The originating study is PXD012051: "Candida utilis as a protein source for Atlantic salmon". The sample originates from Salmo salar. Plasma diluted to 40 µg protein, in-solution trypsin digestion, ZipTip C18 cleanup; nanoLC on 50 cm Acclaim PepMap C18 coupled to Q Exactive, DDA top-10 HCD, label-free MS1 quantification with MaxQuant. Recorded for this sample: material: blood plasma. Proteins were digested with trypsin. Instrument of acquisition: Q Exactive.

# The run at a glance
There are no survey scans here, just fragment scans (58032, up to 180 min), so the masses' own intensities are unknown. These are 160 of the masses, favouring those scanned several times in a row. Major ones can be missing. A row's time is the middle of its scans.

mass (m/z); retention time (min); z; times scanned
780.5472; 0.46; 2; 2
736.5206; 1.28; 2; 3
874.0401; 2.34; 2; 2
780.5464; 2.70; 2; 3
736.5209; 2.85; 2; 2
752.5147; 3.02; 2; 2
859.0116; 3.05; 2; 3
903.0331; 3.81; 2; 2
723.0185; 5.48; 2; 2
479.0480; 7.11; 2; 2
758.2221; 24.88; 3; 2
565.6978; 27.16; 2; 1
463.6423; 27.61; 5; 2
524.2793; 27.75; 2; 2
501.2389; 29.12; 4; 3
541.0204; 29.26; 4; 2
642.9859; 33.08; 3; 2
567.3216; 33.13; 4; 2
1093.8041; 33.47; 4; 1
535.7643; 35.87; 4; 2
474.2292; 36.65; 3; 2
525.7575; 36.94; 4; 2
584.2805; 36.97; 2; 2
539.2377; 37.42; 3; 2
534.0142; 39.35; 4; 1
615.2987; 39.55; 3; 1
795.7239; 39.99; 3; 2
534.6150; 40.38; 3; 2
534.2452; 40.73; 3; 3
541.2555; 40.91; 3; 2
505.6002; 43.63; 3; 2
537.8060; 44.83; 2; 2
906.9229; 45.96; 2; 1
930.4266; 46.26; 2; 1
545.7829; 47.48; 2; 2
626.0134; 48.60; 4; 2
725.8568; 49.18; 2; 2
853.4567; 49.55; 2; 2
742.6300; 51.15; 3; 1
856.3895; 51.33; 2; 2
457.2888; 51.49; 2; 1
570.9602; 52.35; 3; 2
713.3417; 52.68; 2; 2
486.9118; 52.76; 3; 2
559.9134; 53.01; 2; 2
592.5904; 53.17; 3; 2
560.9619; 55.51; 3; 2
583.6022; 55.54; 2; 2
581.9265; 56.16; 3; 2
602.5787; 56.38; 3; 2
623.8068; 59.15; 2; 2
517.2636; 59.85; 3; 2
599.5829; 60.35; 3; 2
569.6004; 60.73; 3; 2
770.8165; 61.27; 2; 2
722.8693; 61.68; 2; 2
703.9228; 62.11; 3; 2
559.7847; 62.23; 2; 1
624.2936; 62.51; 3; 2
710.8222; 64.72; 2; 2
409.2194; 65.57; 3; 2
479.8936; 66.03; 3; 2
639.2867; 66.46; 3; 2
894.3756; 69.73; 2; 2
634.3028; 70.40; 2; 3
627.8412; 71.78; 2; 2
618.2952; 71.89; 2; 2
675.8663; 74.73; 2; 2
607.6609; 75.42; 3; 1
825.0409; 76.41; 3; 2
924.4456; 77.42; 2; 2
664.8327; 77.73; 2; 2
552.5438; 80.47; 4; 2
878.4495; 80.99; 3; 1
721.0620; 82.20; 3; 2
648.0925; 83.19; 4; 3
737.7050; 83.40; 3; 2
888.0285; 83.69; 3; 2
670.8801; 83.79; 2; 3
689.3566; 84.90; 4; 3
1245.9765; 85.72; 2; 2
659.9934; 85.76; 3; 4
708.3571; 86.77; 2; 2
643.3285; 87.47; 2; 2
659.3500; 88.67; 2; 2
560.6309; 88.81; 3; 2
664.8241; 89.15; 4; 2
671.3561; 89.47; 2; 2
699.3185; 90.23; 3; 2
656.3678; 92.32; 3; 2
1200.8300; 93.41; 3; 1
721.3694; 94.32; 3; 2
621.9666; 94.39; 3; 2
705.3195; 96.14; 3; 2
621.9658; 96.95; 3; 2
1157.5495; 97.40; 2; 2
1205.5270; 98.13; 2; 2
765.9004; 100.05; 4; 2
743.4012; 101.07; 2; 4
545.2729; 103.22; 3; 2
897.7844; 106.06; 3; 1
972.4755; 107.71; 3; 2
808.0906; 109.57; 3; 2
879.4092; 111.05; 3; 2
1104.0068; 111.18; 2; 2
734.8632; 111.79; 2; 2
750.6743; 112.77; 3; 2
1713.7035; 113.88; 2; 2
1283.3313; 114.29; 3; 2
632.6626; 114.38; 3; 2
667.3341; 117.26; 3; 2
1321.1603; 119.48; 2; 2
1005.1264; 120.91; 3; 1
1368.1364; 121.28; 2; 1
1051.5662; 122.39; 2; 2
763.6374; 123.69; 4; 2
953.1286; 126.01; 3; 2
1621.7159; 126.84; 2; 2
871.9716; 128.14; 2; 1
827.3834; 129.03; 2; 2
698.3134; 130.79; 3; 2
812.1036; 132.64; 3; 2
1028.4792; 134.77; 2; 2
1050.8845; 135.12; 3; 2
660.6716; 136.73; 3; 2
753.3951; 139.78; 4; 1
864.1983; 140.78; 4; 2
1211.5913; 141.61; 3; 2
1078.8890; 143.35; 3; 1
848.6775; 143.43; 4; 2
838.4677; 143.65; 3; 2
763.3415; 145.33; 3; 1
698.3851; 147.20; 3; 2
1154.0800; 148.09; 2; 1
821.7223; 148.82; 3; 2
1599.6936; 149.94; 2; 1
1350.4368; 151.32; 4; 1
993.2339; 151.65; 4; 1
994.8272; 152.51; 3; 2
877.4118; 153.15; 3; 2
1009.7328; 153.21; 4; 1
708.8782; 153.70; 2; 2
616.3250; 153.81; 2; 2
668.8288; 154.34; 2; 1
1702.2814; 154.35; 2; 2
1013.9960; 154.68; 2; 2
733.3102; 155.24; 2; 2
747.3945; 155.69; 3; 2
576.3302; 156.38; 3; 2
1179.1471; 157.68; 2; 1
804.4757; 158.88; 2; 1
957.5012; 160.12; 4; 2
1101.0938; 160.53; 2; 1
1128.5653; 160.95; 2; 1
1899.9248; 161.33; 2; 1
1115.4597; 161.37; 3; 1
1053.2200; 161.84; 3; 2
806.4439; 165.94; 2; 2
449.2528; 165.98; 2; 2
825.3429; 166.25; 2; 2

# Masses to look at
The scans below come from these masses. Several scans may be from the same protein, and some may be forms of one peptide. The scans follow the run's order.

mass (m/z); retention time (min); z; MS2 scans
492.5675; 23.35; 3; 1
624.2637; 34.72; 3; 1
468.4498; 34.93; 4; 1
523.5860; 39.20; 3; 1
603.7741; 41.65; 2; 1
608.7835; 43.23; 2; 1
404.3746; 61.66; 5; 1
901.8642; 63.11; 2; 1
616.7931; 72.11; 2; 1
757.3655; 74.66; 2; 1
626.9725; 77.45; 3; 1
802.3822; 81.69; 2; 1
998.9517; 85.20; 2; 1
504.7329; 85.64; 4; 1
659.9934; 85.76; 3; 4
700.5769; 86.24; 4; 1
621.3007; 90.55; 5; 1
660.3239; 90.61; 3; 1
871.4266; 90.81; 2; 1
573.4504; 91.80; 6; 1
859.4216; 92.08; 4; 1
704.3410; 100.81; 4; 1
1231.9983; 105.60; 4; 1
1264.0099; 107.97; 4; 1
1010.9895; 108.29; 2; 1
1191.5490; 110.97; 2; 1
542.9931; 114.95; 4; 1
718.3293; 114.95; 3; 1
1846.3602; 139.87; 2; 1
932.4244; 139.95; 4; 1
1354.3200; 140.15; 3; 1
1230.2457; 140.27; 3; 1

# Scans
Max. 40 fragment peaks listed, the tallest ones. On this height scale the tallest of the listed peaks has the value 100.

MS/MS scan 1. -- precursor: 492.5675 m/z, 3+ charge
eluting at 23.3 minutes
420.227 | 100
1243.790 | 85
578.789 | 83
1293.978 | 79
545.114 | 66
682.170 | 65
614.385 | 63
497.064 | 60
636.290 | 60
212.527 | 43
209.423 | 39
Possible peptides: {"FGDTTDHIERER": "90%"}
Annotation: {"y6^2": 420.227, "y9^2": 578.789, "y10^2": 636.290}

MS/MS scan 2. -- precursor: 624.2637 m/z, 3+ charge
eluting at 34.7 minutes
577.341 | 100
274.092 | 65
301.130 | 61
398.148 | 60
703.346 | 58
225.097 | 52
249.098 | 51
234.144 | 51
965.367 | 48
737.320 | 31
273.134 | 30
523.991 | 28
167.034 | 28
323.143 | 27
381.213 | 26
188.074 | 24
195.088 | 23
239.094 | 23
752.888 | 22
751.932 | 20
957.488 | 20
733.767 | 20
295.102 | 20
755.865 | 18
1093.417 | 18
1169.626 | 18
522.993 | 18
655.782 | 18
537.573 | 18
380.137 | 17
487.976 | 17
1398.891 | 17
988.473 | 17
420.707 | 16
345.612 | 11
Possible peptides: {"MEHYYC[+57.0215]FHGHQFSK": "90%"}
Annotation: {"y2": 234.144, "internal GHQ": 323.143, "b3-H2O": 380.137, "y3": 381.213, "b3": 398.148, "y7^2": 420.707, "y10^2": 655.782, "y6": 703.346, "y11^2": 737.320}

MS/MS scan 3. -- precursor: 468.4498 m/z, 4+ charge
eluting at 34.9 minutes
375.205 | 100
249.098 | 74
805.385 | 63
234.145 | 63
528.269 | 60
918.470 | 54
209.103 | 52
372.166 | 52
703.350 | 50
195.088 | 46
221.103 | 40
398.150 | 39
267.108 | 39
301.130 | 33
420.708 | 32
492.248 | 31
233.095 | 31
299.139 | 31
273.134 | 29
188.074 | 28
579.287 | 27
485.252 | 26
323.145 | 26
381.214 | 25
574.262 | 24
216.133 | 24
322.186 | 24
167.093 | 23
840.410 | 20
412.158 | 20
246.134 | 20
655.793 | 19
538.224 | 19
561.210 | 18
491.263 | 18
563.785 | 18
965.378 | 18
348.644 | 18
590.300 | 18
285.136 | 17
The same neutral mass as scan 2, at another charge and at about the same time. The peaks in common include scan 2's b3, y2, y3, y6, y7^2 and y10^2.
Possible peptides: {"MEHYYC[+57.0215]FHGHQFSK": "99%"}
Annotation: {"y2-H2O": 216.133, "a2": 233.095, "y2": 234.145, "y4-H2O^2": 246.134, "internal GHQ": 323.145, "y3": 381.214, "b3": 398.150, "y7^2": 420.708, "y4-H2O": 491.263, "y4-NH3": 492.248, "b4": 561.210, "y9^2": 574.262, "y10^2": 655.793, "y6": 703.350, "y7": 840.410}

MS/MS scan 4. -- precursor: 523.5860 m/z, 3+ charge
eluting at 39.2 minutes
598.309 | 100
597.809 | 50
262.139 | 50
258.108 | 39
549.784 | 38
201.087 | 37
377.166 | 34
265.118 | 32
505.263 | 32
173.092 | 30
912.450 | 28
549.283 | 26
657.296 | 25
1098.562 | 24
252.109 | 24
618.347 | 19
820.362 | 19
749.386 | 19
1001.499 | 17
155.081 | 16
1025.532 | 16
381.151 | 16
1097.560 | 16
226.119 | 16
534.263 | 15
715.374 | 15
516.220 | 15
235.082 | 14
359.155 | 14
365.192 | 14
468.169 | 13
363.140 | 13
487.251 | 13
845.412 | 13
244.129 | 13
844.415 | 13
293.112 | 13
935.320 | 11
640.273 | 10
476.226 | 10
Possible peptides: {"YENHLYMIKDDK": "99%"}
Annotation: {"y2-H2O": 244.129, "y2": 262.139, "a2": 265.118, "b2": 293.112, "y3-H2O": 359.155, "internal ENH-H2O": 363.140, "internal NHL": 365.192, "y3": 377.166, "internal ENH": 381.151, "y4-H2O": 487.251, "y4": 505.263, "y5": 618.347, "b5-NH3": 640.273, "b5": 657.296, "y6": 749.386, "b6": 820.362, "y7": 912.450, "y8": 1025.532}

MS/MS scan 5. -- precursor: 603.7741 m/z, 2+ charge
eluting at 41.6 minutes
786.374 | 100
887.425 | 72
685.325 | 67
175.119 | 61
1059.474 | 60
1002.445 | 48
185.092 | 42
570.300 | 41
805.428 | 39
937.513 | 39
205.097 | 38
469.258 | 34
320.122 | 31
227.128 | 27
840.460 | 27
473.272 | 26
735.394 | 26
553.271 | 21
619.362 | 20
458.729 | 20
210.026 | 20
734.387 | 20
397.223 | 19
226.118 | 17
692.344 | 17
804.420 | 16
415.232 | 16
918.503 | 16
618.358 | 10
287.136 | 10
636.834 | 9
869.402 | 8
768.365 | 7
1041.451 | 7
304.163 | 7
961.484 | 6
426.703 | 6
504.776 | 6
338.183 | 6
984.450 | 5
Possible peptides: {"FGDTTDH[+15.9949]IER": "75%"}
Annotation: {"y1": 175.119, "b2": 205.097, "y2-NH3": 287.136, "y2": 304.163, "b3": 320.122, "y4-NH3": 553.271, "y4": 570.300, "y5": 685.325, "y6-H2O": 768.365, "y6": 786.374, "y7-H2O": 869.402, "y7": 887.425, "y8-H2O": 984.450, "y8": 1002.445, "y9-H2O": 1041.451, "y9": 1059.474}

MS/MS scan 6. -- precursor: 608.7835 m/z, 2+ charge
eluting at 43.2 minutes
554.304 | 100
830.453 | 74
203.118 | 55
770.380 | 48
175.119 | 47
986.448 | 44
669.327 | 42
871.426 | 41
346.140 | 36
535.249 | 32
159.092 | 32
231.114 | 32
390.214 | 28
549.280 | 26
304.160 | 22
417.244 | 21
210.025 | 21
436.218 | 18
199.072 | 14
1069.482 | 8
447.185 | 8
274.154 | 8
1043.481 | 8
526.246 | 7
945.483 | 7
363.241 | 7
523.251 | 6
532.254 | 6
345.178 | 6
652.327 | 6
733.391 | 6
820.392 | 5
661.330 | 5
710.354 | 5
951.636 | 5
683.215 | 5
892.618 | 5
Possible peptides: {"[+26.0157]-FGDTTDHIER": "75%"}
Annotation: {"y1": 175.119, "a2": 203.118, "b2": 231.114, "y2": 304.160, "b3": 346.140, "y3": 417.244, "y7^2": 436.218, "b4": 447.185, "y4": 554.304, "y5": 669.327, "y6": 770.380, "y7": 871.426, "y8": 986.448, "y9": 1043.481}

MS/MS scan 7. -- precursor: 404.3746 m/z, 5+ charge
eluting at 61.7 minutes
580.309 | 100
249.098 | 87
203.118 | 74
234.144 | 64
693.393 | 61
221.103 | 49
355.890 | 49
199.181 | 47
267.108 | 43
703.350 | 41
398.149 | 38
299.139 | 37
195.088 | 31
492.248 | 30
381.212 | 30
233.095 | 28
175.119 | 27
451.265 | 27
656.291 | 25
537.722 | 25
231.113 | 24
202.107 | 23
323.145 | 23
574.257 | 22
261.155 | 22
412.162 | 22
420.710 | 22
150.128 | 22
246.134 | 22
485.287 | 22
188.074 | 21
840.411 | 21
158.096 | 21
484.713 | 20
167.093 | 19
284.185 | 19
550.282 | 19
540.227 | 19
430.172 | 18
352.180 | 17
Against scan 3, this peptide measures about 147.07 Da heavier. Shared peaks include scan 3's y2, y3, y6, y7, y7^2 and y9^2.
Possible peptides: {"FMEHYYC[+57.0215]FHGHQFSK": "90%"}
Annotation: {"y2": 234.144, "y4-H2O^2": 246.134, "internal GHQ": 323.145, "y6^2": 352.180, "y3": 381.212, "internal MEH": 398.149, "internal EHY-H2O": 412.162, "y7^2": 420.710, "internal EHY": 430.172, "y4-NH3": 492.248, "y9^2": 574.257, "y6": 703.350, "y7": 840.411}

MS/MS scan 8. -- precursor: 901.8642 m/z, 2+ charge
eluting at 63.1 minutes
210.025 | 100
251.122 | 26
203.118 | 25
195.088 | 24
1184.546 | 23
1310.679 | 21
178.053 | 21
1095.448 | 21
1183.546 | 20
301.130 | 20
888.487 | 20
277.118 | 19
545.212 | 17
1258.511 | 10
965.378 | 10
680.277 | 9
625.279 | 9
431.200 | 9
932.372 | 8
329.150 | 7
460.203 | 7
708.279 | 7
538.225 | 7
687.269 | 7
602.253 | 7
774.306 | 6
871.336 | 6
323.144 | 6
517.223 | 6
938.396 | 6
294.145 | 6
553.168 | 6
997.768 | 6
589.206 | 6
Possible peptides: {"FMEHYYC[+57.0215]FHGHQF": "99%"}
Annotation: {"a2": 251.122, "y2-NH3": 277.118, "y2": 294.145, "internal GHQ": 323.144, "y3": 431.200, "internal HGHQ": 460.203, "b4": 545.212, "y5": 625.279, "a5": 680.277, "b5": 708.279, "b6": 871.336, "y7": 932.372, "y8": 1095.448, "y9": 1258.511}

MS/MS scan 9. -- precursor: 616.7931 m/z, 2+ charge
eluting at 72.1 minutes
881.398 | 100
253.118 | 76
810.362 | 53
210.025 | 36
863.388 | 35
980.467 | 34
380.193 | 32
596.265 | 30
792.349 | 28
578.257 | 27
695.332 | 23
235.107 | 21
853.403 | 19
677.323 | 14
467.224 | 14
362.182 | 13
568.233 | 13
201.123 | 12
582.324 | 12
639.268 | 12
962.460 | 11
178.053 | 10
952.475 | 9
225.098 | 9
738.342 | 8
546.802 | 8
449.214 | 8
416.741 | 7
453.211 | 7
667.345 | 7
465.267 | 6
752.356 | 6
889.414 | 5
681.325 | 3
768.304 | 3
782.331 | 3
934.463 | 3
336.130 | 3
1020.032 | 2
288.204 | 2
Possible peptides: {"ELHSEVDAVFS": "99%"}
Annotation: {"internal HS": 225.098, "y2-H2O": 235.107, "y2": 253.118, "b3-H2O": 362.182, "b3": 380.193, "b4-H2O": 449.214, "internal HSEV": 453.211, "b4": 467.224, "b5-H2O": 578.257, "b5": 596.265, "b6-H2O": 677.323, "b6": 695.332, "b7-H2O": 792.349, "b7": 810.362, "a8": 853.403, "b8-H2O": 863.388, "b8": 881.398, "a9": 952.475, "b9-H2O": 962.460, "b9": 980.467}

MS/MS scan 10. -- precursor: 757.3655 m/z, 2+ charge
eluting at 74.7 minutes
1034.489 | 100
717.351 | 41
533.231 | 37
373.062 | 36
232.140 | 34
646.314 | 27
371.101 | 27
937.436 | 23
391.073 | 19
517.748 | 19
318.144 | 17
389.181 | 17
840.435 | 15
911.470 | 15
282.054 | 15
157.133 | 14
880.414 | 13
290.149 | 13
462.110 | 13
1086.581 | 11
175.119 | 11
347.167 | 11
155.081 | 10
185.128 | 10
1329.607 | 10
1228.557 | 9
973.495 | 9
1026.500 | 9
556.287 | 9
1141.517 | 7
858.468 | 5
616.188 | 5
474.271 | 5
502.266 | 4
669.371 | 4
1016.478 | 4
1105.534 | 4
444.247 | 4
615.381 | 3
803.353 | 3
Possible peptides: {"AITSDDAGNIYAFR": "99%"}
Annotation: {"a2": 157.133, "y1": 175.119, "b2": 185.128, "y4": 556.287, "y5": 669.371, "y7": 840.435, "y8": 911.470, "y9": 1026.500, "y10": 1141.517, "y11": 1228.557, "y12": 1329.607}

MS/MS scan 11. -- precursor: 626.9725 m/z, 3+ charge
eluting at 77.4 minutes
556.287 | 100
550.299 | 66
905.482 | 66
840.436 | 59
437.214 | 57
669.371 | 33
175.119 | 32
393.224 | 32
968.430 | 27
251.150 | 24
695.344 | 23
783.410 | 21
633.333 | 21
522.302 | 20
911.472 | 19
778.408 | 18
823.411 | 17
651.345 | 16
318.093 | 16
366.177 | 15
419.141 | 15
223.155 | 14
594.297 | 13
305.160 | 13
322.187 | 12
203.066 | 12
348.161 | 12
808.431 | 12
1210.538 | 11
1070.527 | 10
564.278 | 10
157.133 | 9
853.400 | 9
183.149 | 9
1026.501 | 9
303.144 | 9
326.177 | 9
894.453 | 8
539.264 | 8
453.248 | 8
Compared with scan 10, this peptide measures about 365.18 Da heavier. Recurring here: that scan's y1, y4, y5, y7, y8 and y9. Moved by the same mass: that scan's b2 to 550.299 (b5 here).
Possible peptides: {"HLDAITSDDAGNIYAFR": "99%"}
Annotation: {"y1": 175.119, "internal SD": 203.066, "a2": 223.155, "b2": 251.150, "y2-NH3": 305.160, "internal SDD": 318.093, "y2": 322.187, "b6^2": 326.177, "b3": 366.177, "y3": 393.224, "internal TSDD": 419.141, "b4": 437.214, "a5": 522.302, "y4-NH3": 539.264, "b5": 550.299, "y4": 556.287, "b6-H2O": 633.333, "b6": 651.345, "y5": 669.371, "y6": 783.410, "y7-NH3": 823.411, "y7": 840.436, "b8": 853.400, "y8-NH3": 894.453, "y8": 911.472, "b9": 968.430, "y9": 1026.501, "b12": 1210.538}

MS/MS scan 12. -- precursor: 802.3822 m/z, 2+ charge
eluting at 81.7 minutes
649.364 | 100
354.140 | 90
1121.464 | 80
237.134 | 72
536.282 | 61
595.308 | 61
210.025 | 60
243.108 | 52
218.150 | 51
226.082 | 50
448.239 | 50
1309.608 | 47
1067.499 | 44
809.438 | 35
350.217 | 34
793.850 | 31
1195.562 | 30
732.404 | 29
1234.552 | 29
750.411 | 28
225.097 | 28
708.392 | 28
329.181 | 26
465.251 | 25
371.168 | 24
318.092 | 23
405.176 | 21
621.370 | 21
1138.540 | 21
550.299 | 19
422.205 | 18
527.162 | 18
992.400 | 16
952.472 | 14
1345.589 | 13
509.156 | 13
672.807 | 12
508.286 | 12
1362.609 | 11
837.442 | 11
Possible peptides: {"VHLDAITSDDAGNIY": "99%"}
Annotation: {"b2": 237.134, "internal AGN": 243.108, "internal SDD": 318.092, "b3": 350.217, "b4": 465.251, "a5": 508.286, "b5": 536.282, "a6": 621.370, "b6": 649.364, "b7-H2O": 732.404, "b7": 750.411, "b8": 837.442, "b9": 952.472, "b10": 1067.499, "b11": 1138.540, "b12": 1195.562, "b13": 1309.608}

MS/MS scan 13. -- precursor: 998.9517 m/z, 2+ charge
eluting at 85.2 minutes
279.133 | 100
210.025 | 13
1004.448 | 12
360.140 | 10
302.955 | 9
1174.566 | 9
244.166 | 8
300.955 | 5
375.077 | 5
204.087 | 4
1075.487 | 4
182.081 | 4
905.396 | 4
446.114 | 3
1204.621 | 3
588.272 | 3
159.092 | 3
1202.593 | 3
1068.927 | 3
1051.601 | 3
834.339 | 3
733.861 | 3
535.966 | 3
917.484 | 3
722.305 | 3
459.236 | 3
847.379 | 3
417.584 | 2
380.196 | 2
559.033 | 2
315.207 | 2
Possible peptides: {"C[+57.0215]KGLEMDAVAVTEEGQPY": "99%"}
Annotation: {"y1": 182.081, "y2": 279.133, "internal TEE": 360.140, "b4": 459.236, "b5": 588.272, "y6": 722.305, "b7": 834.339, "b8": 905.396, "b9": 1004.448, "b10": 1075.487, "b11": 1174.566}

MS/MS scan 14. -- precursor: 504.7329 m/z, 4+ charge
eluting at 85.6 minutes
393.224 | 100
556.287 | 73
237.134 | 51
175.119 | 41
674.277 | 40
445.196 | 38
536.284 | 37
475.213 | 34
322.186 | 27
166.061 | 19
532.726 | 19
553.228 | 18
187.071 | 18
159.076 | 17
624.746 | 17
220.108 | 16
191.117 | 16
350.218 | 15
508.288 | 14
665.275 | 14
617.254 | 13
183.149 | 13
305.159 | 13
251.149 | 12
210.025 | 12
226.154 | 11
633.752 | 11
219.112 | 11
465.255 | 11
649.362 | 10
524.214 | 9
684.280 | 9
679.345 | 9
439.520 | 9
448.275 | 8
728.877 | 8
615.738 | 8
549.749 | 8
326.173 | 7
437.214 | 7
Compared with scan 11, the neutral mass is about 137.01 Da heavier. The peaks in common include that scan's y1, y2, y3 and y4.
Possible peptides: {"VHLDAITSDDAGNIYAFR + a calcium ion in place of two protons (+37.947 Da) (site open)": "90%"}
Annotation: {"internal DA-CO": 159.076, "y1": 175.119, "internal DA": 187.071, "internal AF-CO": 191.117, "internal AF": 219.112, "b2": 237.134, "internal HL": 251.149, "y2-NH3": 305.159, "y2": 322.186, "b3": 350.218, "y3": 393.224, "internal HLDA": 437.214, "a5": 508.288, "y9-NH3^2": 524.214, "y9^2": 532.726, "b5": 536.284, "b10^2": 553.228, "y4": 556.287, "b12^2": 617.254, "y11-H2O^2": 624.746, "y11^2": 633.752, "b6": 649.362, "b13-H2O^2": 665.275, "b13^2": 674.277, "y12^2": 684.280}

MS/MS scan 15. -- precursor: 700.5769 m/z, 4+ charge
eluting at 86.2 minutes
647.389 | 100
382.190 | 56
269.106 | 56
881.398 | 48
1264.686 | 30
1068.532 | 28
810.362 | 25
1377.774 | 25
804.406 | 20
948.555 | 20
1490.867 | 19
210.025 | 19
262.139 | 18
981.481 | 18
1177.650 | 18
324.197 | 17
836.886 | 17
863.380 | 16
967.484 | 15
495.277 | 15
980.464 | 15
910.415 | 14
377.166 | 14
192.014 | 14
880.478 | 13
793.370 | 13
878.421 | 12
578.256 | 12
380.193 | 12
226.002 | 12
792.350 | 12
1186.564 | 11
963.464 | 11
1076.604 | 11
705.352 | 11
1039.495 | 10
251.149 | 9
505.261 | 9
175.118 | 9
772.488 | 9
Against scan 4, the neutral mass is about 1230.54 Da heavier. The peaks in common include that scan's y2, y3 and y4.
Possible peptides: {"ELHSEVDAVFSYEN[+0.9840]HLYM[+15.9949]IKDDK": "75%"}
Annotation: {"y2": 262.139, "y3": 377.166, "b3": 380.193, "y4": 505.261, "b5-H2O": 578.256, "b7-H2O": 792.350, "y12^2": 793.370, "b7": 810.362, "y13^2": 836.886, "b8-H2O": 863.380, "b8": 881.398, "y14^2": 910.415, "b9": 980.464}

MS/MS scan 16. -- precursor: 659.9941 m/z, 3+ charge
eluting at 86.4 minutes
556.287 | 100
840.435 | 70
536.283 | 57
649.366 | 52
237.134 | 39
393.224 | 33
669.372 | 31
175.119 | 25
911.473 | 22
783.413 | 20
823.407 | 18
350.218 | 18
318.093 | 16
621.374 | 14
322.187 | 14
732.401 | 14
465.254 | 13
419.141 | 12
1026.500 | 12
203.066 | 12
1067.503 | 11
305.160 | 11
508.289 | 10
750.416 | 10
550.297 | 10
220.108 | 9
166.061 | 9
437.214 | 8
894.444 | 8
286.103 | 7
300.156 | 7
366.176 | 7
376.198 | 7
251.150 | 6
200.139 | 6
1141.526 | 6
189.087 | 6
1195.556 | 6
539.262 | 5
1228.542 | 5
Compared with scan 14, the neutral mass is about 37.94 Da lighter. The peaks in common include that scan's b2, b3, b5, b6, y1, y2, y3 and y4.
Possible peptides: {"VHLDAITSDDAGNIYAFR": "99%"}
Annotation: {"y1": 175.119, "internal TS": 189.087, "internal SD": 203.066, "b2": 237.134, "internal HL": 251.150, "internal LDA": 300.156, "y2-NH3": 305.160, "internal SDD": 318.093, "y2": 322.187, "b3": 350.218, "internal HLD": 366.176, "y3-NH3": 376.198, "y3": 393.224, "internal TSDD": 419.141, "internal HLDA": 437.214, "a5": 508.289, "b5": 536.283, "y4-NH3": 539.262, "y4": 556.287, "a6": 621.374, "b6": 649.366, "y5": 669.372, "b7-H2O": 732.401, "b7": 750.416, "y6": 783.413, "y7-NH3": 823.407, "y7": 840.435, "y8-NH3": 894.444, "y8": 911.473, "y9": 1026.500, "b10": 1067.503, "y10": 1141.526, "b12": 1195.556}

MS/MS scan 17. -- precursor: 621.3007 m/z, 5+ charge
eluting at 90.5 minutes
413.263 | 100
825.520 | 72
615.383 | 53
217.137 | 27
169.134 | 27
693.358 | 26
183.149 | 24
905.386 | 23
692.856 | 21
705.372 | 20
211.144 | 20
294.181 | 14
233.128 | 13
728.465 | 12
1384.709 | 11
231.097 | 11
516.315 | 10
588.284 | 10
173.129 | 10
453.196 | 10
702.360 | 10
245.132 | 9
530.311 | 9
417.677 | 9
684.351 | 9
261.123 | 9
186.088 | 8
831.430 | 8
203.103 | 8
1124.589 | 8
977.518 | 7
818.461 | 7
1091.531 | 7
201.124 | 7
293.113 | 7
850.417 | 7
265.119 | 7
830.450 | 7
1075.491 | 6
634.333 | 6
Against scan 13, this peptide measures about 1105.58 Da heavier. The peaks in common include that scan's b5, b8 and b10. Shifted by that mass: scan 13's y2 to 1384.709 (y11 here).
Possible peptides: {"C[+57.0215]KGLEMDAVAVTEEGQPYFFKGDHVFK": "90%"}
Annotation: {"y2": 294.181, "b7^2": 417.677, "b8^2": 453.196, "y4": 530.311, "b5": 588.284, "y6-H2O": 684.351, "y11^2": 692.856, "y11^2 13C": 693.358, "y6": 702.360, "y7": 830.450, "b8": 905.386, "y8": 977.518, "b10": 1075.491, "y9": 1124.589, "y11": 1384.709}

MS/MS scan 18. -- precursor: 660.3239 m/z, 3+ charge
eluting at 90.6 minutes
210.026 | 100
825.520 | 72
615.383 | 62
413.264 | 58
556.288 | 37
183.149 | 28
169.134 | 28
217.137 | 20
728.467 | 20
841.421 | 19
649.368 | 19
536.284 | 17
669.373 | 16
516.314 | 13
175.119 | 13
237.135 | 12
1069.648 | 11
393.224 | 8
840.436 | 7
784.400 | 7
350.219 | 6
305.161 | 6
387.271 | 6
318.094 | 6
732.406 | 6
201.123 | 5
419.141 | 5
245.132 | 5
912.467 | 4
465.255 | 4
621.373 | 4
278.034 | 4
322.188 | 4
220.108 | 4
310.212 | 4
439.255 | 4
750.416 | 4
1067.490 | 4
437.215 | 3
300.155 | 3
Compared with scan 16, this peptide measures about 0.99 Da heavier. Shared peaks include that scan's b5, b6, b7, y1, y2, y3, y4 and y5. Moved by the same mass: scan 16's y6 to 784.400, y7 to 841.421, y8 to 912.467.
Possible peptides: {"VHLDAITSDDAGN[+0.9840]IYAFR": "99%"}
Annotation: {"y1": 175.119, "b2": 237.135, "internal LDA": 300.155, "y2-NH3": 305.161, "internal SDD": 318.094, "y2": 322.188, "b3": 350.219, "y3": 393.224, "internal TSDD": 419.141, "internal HLDA": 437.215, "b5": 536.284, "y4": 556.288, "a6": 621.373, "b6": 649.368, "y5": 669.373, "b7-H2O": 732.406, "b7": 750.416, "y6": 784.400, "y7": 841.421, "y8": 912.467}

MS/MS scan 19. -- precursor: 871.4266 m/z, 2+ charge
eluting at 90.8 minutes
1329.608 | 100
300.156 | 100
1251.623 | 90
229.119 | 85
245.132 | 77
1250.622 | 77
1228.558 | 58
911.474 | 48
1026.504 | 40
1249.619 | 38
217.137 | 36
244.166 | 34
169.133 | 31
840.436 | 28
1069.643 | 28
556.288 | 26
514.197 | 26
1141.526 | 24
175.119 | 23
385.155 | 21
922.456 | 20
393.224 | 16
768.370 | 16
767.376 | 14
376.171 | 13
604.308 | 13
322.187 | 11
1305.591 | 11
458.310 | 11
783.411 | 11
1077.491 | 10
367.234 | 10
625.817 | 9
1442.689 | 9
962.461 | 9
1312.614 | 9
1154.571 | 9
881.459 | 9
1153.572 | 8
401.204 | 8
Against scan 11, the neutral mass is about 137.06 Da lighter. The peaks in common include that scan's y1, y2, y3, y4, y6, y7, y8 and y9. Shifted by that mass: that scan's b3 to 229.119 (b2 here), b4 to 300.156 (b3 here).
Possible peptides: {"LDAITSDDAGNIYAFR": "99%"}
Annotation: {"y1": 175.119, "b2": 229.119, "b3": 300.156, "y2": 322.187, "y3": 393.224, "internal DAIT": 401.204, "y4": 556.288, "y6": 783.411, "y7": 840.436, "y8": 911.474, "y9": 1026.504, "y10": 1141.526, "y11": 1228.558, "y12": 1329.608, "y13": 1442.689}

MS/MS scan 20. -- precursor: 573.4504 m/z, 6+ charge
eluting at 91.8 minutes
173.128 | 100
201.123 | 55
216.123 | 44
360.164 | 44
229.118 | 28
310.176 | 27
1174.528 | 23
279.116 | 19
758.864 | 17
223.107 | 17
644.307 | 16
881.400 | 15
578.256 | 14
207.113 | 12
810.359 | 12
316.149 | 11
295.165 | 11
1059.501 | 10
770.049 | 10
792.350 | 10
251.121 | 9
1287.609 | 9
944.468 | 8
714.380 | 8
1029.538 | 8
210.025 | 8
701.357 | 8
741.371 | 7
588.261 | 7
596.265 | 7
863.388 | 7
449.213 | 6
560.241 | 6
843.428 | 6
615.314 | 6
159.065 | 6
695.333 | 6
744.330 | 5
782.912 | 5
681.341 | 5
Possible peptides: {"ELHSEVDAVFSYENHLYMIKDDKVYVYK at M+1": "85%"}
Annotation: {"y2": 310.176, "b4-H2O": 449.213, "b5-H2O": 578.256, "b5": 596.265, "b6": 695.333, "y18^3": 770.049, "y12^2": 782.912, "b7-H2O": 792.350, "b7": 810.359, "b8-H2O": 863.388, "b8": 881.400, "y8": 1029.538}

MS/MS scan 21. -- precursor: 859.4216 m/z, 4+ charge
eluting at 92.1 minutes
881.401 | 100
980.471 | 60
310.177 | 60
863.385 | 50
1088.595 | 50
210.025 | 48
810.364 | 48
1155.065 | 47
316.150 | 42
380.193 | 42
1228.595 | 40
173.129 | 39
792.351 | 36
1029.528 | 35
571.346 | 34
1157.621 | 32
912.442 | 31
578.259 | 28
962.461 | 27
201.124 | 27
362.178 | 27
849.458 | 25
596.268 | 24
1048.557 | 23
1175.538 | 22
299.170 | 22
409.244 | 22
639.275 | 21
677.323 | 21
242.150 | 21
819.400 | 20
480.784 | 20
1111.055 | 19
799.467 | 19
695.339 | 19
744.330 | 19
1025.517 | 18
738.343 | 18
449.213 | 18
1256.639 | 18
Relative to scan 9, the neutral mass is about 2202.09 Da heavier. Shared peaks include scan 9's b3, b5, b6, b7, b8 and b9.
Possible peptides: {"ELHSEVDAVFSYENHLYMIKDDKVYVYK": "90%"}
Annotation: {"y2": 310.177, "internal SEV": 316.150, "b3": 380.193, "y3": 409.244, "b4-H2O": 449.213, "b5-H2O": 578.259, "b5": 596.268, "b6-H2O": 677.323, "b6": 695.339, "b7-H2O": 792.351, "y6": 799.467, "b7": 810.364, "b8-H2O": 863.385, "b8": 881.401, "b9-H2O": 962.461, "b9": 980.471, "y8": 1029.528, "y17^2": 1111.055, "y9": 1157.621}

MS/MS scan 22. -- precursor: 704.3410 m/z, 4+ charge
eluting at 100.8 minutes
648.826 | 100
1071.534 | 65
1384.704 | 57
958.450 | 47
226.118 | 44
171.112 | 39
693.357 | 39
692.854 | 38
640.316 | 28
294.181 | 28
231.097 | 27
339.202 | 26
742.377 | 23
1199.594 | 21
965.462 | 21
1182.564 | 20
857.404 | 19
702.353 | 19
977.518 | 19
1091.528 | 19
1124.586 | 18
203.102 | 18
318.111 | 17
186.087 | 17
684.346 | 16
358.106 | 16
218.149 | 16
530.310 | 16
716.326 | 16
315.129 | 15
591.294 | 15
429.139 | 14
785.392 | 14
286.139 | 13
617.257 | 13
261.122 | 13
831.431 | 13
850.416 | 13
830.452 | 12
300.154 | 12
Compared with scan 17, the neutral mass is about 288.13 Da lighter. The peaks in common include scan 17's y2, y4, y6, y7, y8, y9, y11 and y11^2. Shifted by that mass: scan 17's b5 to 300.154 (b3 here), b8 to 617.257 (b6 here).
Possible peptides: {"GLEMDAVAVTEEGQPYFFKGDHVFK": "99%"}
Annotation: {"b2": 171.112, "internal DAV": 286.139, "y2": 294.181, "b3": 300.154, "internal EGQ": 315.129, "internal MDA": 318.111, "y4": 530.310, "b6": 617.257, "y6-H2O": 684.346, "y11^2": 692.854, "y11^2 13C": 693.357, "y6": 702.353, "b7": 716.326, "y13^2": 785.392, "y7": 830.452, "y8": 977.518, "y9": 1124.586, "y11": 1384.704}

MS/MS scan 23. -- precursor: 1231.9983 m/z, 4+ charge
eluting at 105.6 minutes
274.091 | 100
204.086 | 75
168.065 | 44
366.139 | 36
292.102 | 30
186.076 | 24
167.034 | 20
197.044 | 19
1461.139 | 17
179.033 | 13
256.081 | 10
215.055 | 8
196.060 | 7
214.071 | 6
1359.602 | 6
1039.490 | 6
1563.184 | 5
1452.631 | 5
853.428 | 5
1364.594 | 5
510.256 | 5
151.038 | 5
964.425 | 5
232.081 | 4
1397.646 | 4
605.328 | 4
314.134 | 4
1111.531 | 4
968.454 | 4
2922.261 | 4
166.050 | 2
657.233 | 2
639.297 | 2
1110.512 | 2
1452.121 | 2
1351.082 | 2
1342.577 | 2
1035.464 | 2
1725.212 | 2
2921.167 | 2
Possible peptides: {"GHHFLEQDAGN[+2204.7724]DTWAADTIESEFK at M+2": "90%"}
Annotation: {"HexNAc-2H2O oxonium": 168.065, "HexNAc-H2O oxonium": 186.076, "HexNAc oxonium": 204.086, "NeuAc-H2O oxonium": 274.091, "NeuAc oxonium": 292.102, "b3-H2O": 314.134, "HexHexNAc oxonium": 366.139, "y4": 510.256, "y5": 639.297, "HexHexNAcNeuAc oxonium": 657.233, "y7": 853.428, "b8": 964.425, "y8": 968.454, "b9": 1035.464, "y9": 1039.490, "Y0^2": 1359.602, "y12": 1397.646, "Y1^2": 1461.139}

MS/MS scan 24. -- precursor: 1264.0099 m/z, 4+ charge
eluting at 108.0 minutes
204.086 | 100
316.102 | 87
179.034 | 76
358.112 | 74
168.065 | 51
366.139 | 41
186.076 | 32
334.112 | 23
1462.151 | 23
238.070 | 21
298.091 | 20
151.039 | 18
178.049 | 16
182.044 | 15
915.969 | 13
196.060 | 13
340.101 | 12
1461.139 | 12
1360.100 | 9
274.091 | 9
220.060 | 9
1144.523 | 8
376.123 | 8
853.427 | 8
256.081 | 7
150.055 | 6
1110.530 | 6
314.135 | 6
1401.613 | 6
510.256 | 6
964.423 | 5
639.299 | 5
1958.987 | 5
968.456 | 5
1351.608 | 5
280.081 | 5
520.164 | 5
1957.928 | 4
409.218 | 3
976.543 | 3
Possible peptides: unassigned

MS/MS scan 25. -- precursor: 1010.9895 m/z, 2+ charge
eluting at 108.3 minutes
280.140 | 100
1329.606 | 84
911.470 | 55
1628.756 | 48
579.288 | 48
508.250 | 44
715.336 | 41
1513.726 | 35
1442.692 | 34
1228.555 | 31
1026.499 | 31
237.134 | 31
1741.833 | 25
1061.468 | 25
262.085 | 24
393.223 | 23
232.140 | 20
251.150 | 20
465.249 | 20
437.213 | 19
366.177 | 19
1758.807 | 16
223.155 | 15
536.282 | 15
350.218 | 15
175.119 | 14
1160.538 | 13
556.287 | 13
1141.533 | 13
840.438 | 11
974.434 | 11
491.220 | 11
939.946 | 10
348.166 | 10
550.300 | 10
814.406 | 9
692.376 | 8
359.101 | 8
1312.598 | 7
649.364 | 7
Against scan 16, this peptide measures about 43.00 Da heavier. Recurring here: that scan's y1, y4, y7, y8, y9 and y10. Shifted by that mass: scan 16's b2 to 280.140, b3 to 393.223, b5 to 579.288, b6 to 692.376.
Possible peptides: {"[+43.0058]-VHLDAITSDDAGNIYAFR": "90%"}
Annotation: {"y1": 175.119, "internal HL-CO": 223.155, "internal HL": 251.150, "b2": 280.140, "internal HLD": 366.177, "b3": 393.223, "internal HLDA": 437.213, "b4": 508.250, "y4": 556.287, "b5": 579.288, "b6": 692.376, "y7": 840.438, "y8": 911.470, "y17^2": 939.946, "y9": 1026.499, "y10": 1141.533, "y11": 1228.555, "y12": 1329.606, "y13": 1442.692, "y14": 1513.726, "b15": 1628.756, "y16": 1741.833}

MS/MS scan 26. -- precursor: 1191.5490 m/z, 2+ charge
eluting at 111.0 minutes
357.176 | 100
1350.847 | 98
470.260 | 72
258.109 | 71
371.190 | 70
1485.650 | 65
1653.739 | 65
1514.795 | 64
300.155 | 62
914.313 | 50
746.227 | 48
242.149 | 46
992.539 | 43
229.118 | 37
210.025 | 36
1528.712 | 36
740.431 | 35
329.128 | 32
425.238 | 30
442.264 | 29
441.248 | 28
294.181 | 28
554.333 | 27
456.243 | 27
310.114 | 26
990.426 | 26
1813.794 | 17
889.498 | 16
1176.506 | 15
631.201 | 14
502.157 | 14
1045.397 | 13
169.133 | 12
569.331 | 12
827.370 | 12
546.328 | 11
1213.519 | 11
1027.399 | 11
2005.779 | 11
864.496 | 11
Possible peptides: {"LDAAVVC[+57.0215]PAPDC[+57.0215]EEDSVIFFK": "99%"}
Annotation: {"b2": 229.118, "internal AAV": 242.149, "internal DAA": 258.109, "y2": 294.181, "b3": 300.155, "internal C[+57.0215]PA": 329.128, "internal DAAV": 357.176, "b4": 371.190, "y3": 441.248, "a5": 442.264, "b5": 470.260, "internal PDC[+57.0215]E": 502.157, "y4": 554.333, "b6": 569.331, "internal PDC[+57.0215]EE": 631.201, "y6": 740.431, "internal PDC[+57.0215]EED": 746.227, "y14^2": 827.370, "y12": 1485.650, "y14": 1653.739, "y15": 1813.794}

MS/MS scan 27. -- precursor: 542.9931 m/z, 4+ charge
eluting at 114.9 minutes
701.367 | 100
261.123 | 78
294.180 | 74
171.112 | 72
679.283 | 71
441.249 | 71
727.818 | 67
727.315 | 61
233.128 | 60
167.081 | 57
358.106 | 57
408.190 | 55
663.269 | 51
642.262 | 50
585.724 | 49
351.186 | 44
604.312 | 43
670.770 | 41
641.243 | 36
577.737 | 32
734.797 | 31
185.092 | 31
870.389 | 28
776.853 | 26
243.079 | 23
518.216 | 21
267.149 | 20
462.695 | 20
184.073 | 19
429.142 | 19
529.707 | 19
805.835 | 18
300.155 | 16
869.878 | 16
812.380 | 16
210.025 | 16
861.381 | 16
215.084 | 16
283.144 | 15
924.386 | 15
Possible peptides: no reliable match

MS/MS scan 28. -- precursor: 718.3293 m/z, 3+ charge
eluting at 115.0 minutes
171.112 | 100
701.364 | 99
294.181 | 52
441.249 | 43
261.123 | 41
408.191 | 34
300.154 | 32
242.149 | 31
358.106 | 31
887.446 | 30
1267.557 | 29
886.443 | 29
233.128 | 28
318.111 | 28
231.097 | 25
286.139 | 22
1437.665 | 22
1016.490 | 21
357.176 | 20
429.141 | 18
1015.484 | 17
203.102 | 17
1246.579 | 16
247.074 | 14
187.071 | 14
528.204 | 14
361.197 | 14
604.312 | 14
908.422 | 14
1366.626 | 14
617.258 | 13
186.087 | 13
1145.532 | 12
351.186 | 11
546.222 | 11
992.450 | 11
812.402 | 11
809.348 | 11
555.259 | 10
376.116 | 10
Possible peptides: no reliable match

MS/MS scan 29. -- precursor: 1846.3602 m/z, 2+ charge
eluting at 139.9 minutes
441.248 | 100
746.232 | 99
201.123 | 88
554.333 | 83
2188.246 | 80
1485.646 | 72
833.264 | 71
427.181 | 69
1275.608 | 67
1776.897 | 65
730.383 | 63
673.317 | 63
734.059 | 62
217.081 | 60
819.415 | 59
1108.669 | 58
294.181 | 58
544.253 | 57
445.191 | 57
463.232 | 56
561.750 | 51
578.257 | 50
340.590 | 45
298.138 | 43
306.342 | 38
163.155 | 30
Possible peptides: {"DISEVFPGIPDHLDAAVVC[+57.0215]PAPDC[+57.0215]EEDSVIFFK at M+3": "60%"}
Annotation: {"a2": 201.123, "internal SE": 217.081, "y2": 294.181, "b3-H2O": 298.138, "b4-H2O": 427.181, "y3": 441.248, "b4": 445.191, "internal IPDH": 463.232, "b5": 544.253, "y4": 554.333, "internal PDHLD": 578.257, "b6-H2O": 673.317, "internal PDC[+57.0215]EED": 746.232, "y12": 1485.646, "b17": 1776.897}

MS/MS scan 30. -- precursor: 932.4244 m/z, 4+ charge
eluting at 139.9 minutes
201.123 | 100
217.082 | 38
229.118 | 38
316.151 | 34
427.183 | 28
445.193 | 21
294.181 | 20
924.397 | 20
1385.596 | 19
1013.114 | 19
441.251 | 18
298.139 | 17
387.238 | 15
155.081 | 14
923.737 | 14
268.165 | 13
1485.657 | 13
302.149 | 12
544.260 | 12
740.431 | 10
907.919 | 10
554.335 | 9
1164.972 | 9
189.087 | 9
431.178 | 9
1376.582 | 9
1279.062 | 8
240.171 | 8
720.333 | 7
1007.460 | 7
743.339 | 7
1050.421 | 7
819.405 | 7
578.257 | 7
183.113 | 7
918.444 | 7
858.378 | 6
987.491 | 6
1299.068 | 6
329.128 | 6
Possible peptides: {"DISEVFPGIPDHLDAAVVC[+57.0215]PAPDC[+57.0215]EEDSVIFFK, carrying a potassium ion in place of a proton (+37.956 Da) at an undetermined site": "40%"}
Annotation: {"internal PG": 155.081, "internal SE-CO": 189.087, "a2": 201.123, "internal SE": 217.082, "b2": 229.118, "internal PGI": 268.165, "y2": 294.181, "b3-H2O": 298.139, "internal FPG": 302.149, "b3": 316.151, "internal C[+57.0215]PA": 329.128, "b4-H2O": 427.183, "internal EDSV": 431.178, "y3": 441.251, "b4": 445.193, "b5": 544.260, "y4": 554.335, "y6": 740.431, "y12^2": 743.339, "b17^2": 907.919, "y24^3": 923.737, "y22^2": 1279.062, "y24-NH3^2": 1376.582, "y12": 1485.657}

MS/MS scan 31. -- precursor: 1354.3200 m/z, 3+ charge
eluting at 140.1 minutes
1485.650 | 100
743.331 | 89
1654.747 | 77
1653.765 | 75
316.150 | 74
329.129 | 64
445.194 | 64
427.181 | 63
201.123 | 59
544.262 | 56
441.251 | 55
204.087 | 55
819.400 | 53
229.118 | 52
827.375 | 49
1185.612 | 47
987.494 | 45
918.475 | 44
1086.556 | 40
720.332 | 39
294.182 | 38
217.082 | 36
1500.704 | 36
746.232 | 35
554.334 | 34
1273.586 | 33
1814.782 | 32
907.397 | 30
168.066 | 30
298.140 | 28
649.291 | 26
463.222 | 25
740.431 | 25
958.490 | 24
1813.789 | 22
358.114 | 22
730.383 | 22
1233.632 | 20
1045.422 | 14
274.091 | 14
Compared with scan 26, the neutral mass is about 1678.85 Da heavier. Shared peaks include scan 26's y2, y3, y4, y6, y12, y14, y14^2 and y15.
Possible peptides: {"FPKDISEVFPGIPDHLDAAVVC[+57.0215]PAPDC[+57.0215]EEDSVIFFK": "60%"}
Annotation: {"y2": 294.182, "internal DIS-H2O": 298.140, "internal DIS": 316.150, "internal C[+57.0215]PA": 329.129, "y3": 441.251, "internal DISE": 445.194, "internal SEVF": 463.222, "y4": 554.334, "internal PDHLDA": 649.291, "y6": 740.431, "y12^2": 743.331, "internal PDC[+57.0215]EED": 746.232, "y14^2": 827.375, "y15^2": 907.397, "y10": 1273.586, "y12": 1485.650, "y14": 1653.765, "y15": 1813.789, "y15 13C": 1814.782}

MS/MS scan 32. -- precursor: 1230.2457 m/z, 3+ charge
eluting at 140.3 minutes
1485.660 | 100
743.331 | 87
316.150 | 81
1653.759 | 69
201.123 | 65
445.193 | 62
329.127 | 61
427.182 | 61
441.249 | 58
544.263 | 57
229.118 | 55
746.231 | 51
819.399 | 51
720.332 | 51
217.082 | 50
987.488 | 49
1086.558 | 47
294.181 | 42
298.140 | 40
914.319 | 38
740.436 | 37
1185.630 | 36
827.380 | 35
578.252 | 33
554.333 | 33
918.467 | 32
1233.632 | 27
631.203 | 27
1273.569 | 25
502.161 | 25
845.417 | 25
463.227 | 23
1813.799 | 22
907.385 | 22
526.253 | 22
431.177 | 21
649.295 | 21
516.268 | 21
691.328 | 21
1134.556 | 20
Relative to scan 26, the neutral mass is about 1306.63 Da heavier. Recurring here: that scan's y2, y3, y4, y6, y12, y14, y14^2 and y15.
Possible peptides: {"DISEVFPGIPDHLDAAVVC[+57.0215]PAPDC[+57.0215]EEDSVIFFK": "90%"}
Annotation: {"a2": 201.123, "internal SE": 217.082, "b2": 229.118, "y2": 294.181, "b3-H2O": 298.140, "b3": 316.150, "internal C[+57.0215]PA": 329.127, "b4-H2O": 427.182, "internal EDSV": 431.177, "y3": 441.249, "b4": 445.193, "internal IPDH": 463.227, "internal PDC[+57.0215]E": 502.161, "a5": 516.268, "b5-H2O": 526.253, "b5": 544.263, "y4": 554.333, "internal PDC[+57.0215]EE": 631.203, "internal PDHLDA": 649.295, "b6": 691.328, "y6": 740.436, "y12^2": 743.331, "internal PDC[+57.0215]EED": 746.231, "y14^2": 827.380, "b8": 845.417, "y15^2": 907.385, "y10": 1273.569, "y12": 1485.660, "y14": 1653.759, "y15": 1813.799}

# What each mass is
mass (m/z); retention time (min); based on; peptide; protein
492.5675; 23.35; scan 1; FGDTTDHIERER; hpxa
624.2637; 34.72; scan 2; MEHYYC[+57.0215]FHGHQFSK; hpxa
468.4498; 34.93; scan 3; MEHYYC[+57.0215]FHGHQFSK; hpxa
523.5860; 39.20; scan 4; YENHLYMIKDDK; hpxa
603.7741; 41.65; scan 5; FGDTTDH[+15.9949]IER (uncertain); hpxa, if the peptide is right
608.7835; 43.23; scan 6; [+26.0157]-FGDTTDHIER (uncertain); hpxa, if the peptide is right
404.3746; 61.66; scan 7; FMEHYYC[+57.0215]FHGHQFSK; hpxa
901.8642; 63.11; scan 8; FMEHYYC[+57.0215]FHGHQF; hpxa
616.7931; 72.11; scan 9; ELHSEVDAVFS; hpxa
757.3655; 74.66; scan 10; AITSDDAGNIYAFR; hpxa
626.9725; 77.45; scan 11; HLDAITSDDAGNIYAFR; hpxa
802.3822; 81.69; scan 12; VHLDAITSDDAGNIY; hpxa
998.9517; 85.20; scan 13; C[+57.0215]KGLEMDAVAVTEEGQPY; hpxa
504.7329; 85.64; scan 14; VHLDAITSDDAGNIYAFR with a calcium ion in place of two protons (+37.947 Da); the site is not settled; hpxa
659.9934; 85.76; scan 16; VHLDAITSDDAGNIYAFR; hpxa
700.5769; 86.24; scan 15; ELHSEVDAVFSYEN[+0.9840]HLYM[+15.9949]IKDDK (uncertain); hpxa, if the peptide is right
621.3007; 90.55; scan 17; C[+57.0215]KGLEMDAVAVTEEGQPYFFKGDHVFK; hpxa
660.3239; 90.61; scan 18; VHLDAITSDDAGN[+0.9840]IYAFR; hpxa
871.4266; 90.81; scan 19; LDAITSDDAGNIYAFR; hpxa
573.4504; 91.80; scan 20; ELHSEVDAVFSYENHLYMIKDDKVYVYK at M+1; hpxa
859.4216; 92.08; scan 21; ELHSEVDAVFSYENHLYMIKDDKVYVYK; hpxa
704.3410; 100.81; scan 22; GLEMDAVAVTEEGQPYFFKGDHVFK; hpxa
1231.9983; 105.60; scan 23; GHHFLEQDAGN[+2204.7724]DTWAADTIESEFK at M+2; hpxa
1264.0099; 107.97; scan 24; unknown; -
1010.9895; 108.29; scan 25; [+43.0058]-VHLDAITSDDAGNIYAFR; hpxa
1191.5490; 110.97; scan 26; LDAAVVC[+57.0215]PAPDC[+57.0215]EEDSVIFFK; hpxa
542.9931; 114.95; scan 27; unknown; -
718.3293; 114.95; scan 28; unknown; -
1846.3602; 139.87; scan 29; DISEVFPGIPDHLDAAVVC[+57.0215]PAPDC[+57.0215]EEDSVIFFK at M+3 (uncertain); hpxa, if the peptide is right
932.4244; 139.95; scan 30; DISEVFPGIPDHLDAAVVC[+57.0215]PAPDC[+57.0215]EEDSVIFFK with a potassium ion in place of a proton (+37.956 Da) (unlocalised) (only a guess); hpxa, if the peptide is right
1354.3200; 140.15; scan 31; FPKDISEVFPGIPDHLDAAVVC[+57.0215]PAPDC[+57.0215]EEDSVIFFK (uncertain); hpxa, if the peptide is right
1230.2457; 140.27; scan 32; DISEVFPGIPDHLDAAVVC[+57.0215]PAPDC[+57.0215]EEDSVIFFK; hpxa

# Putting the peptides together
- Scans 1, 2, 3, 4, 7, 8, 9, 10, 11, 12, 13, 14, 16, 17, 18, 19, 20, 21, 22, 23, 25, 26 and 32: 18 peptides of Hemopexin (hpxa, A0A1S3PQV6). These scans cover residues 52-78, 144-176, 207-221, 247-258 and 262-331 of its 448 residues. Scans 5, 6, 15, 29, 30 and 31 may belong here too.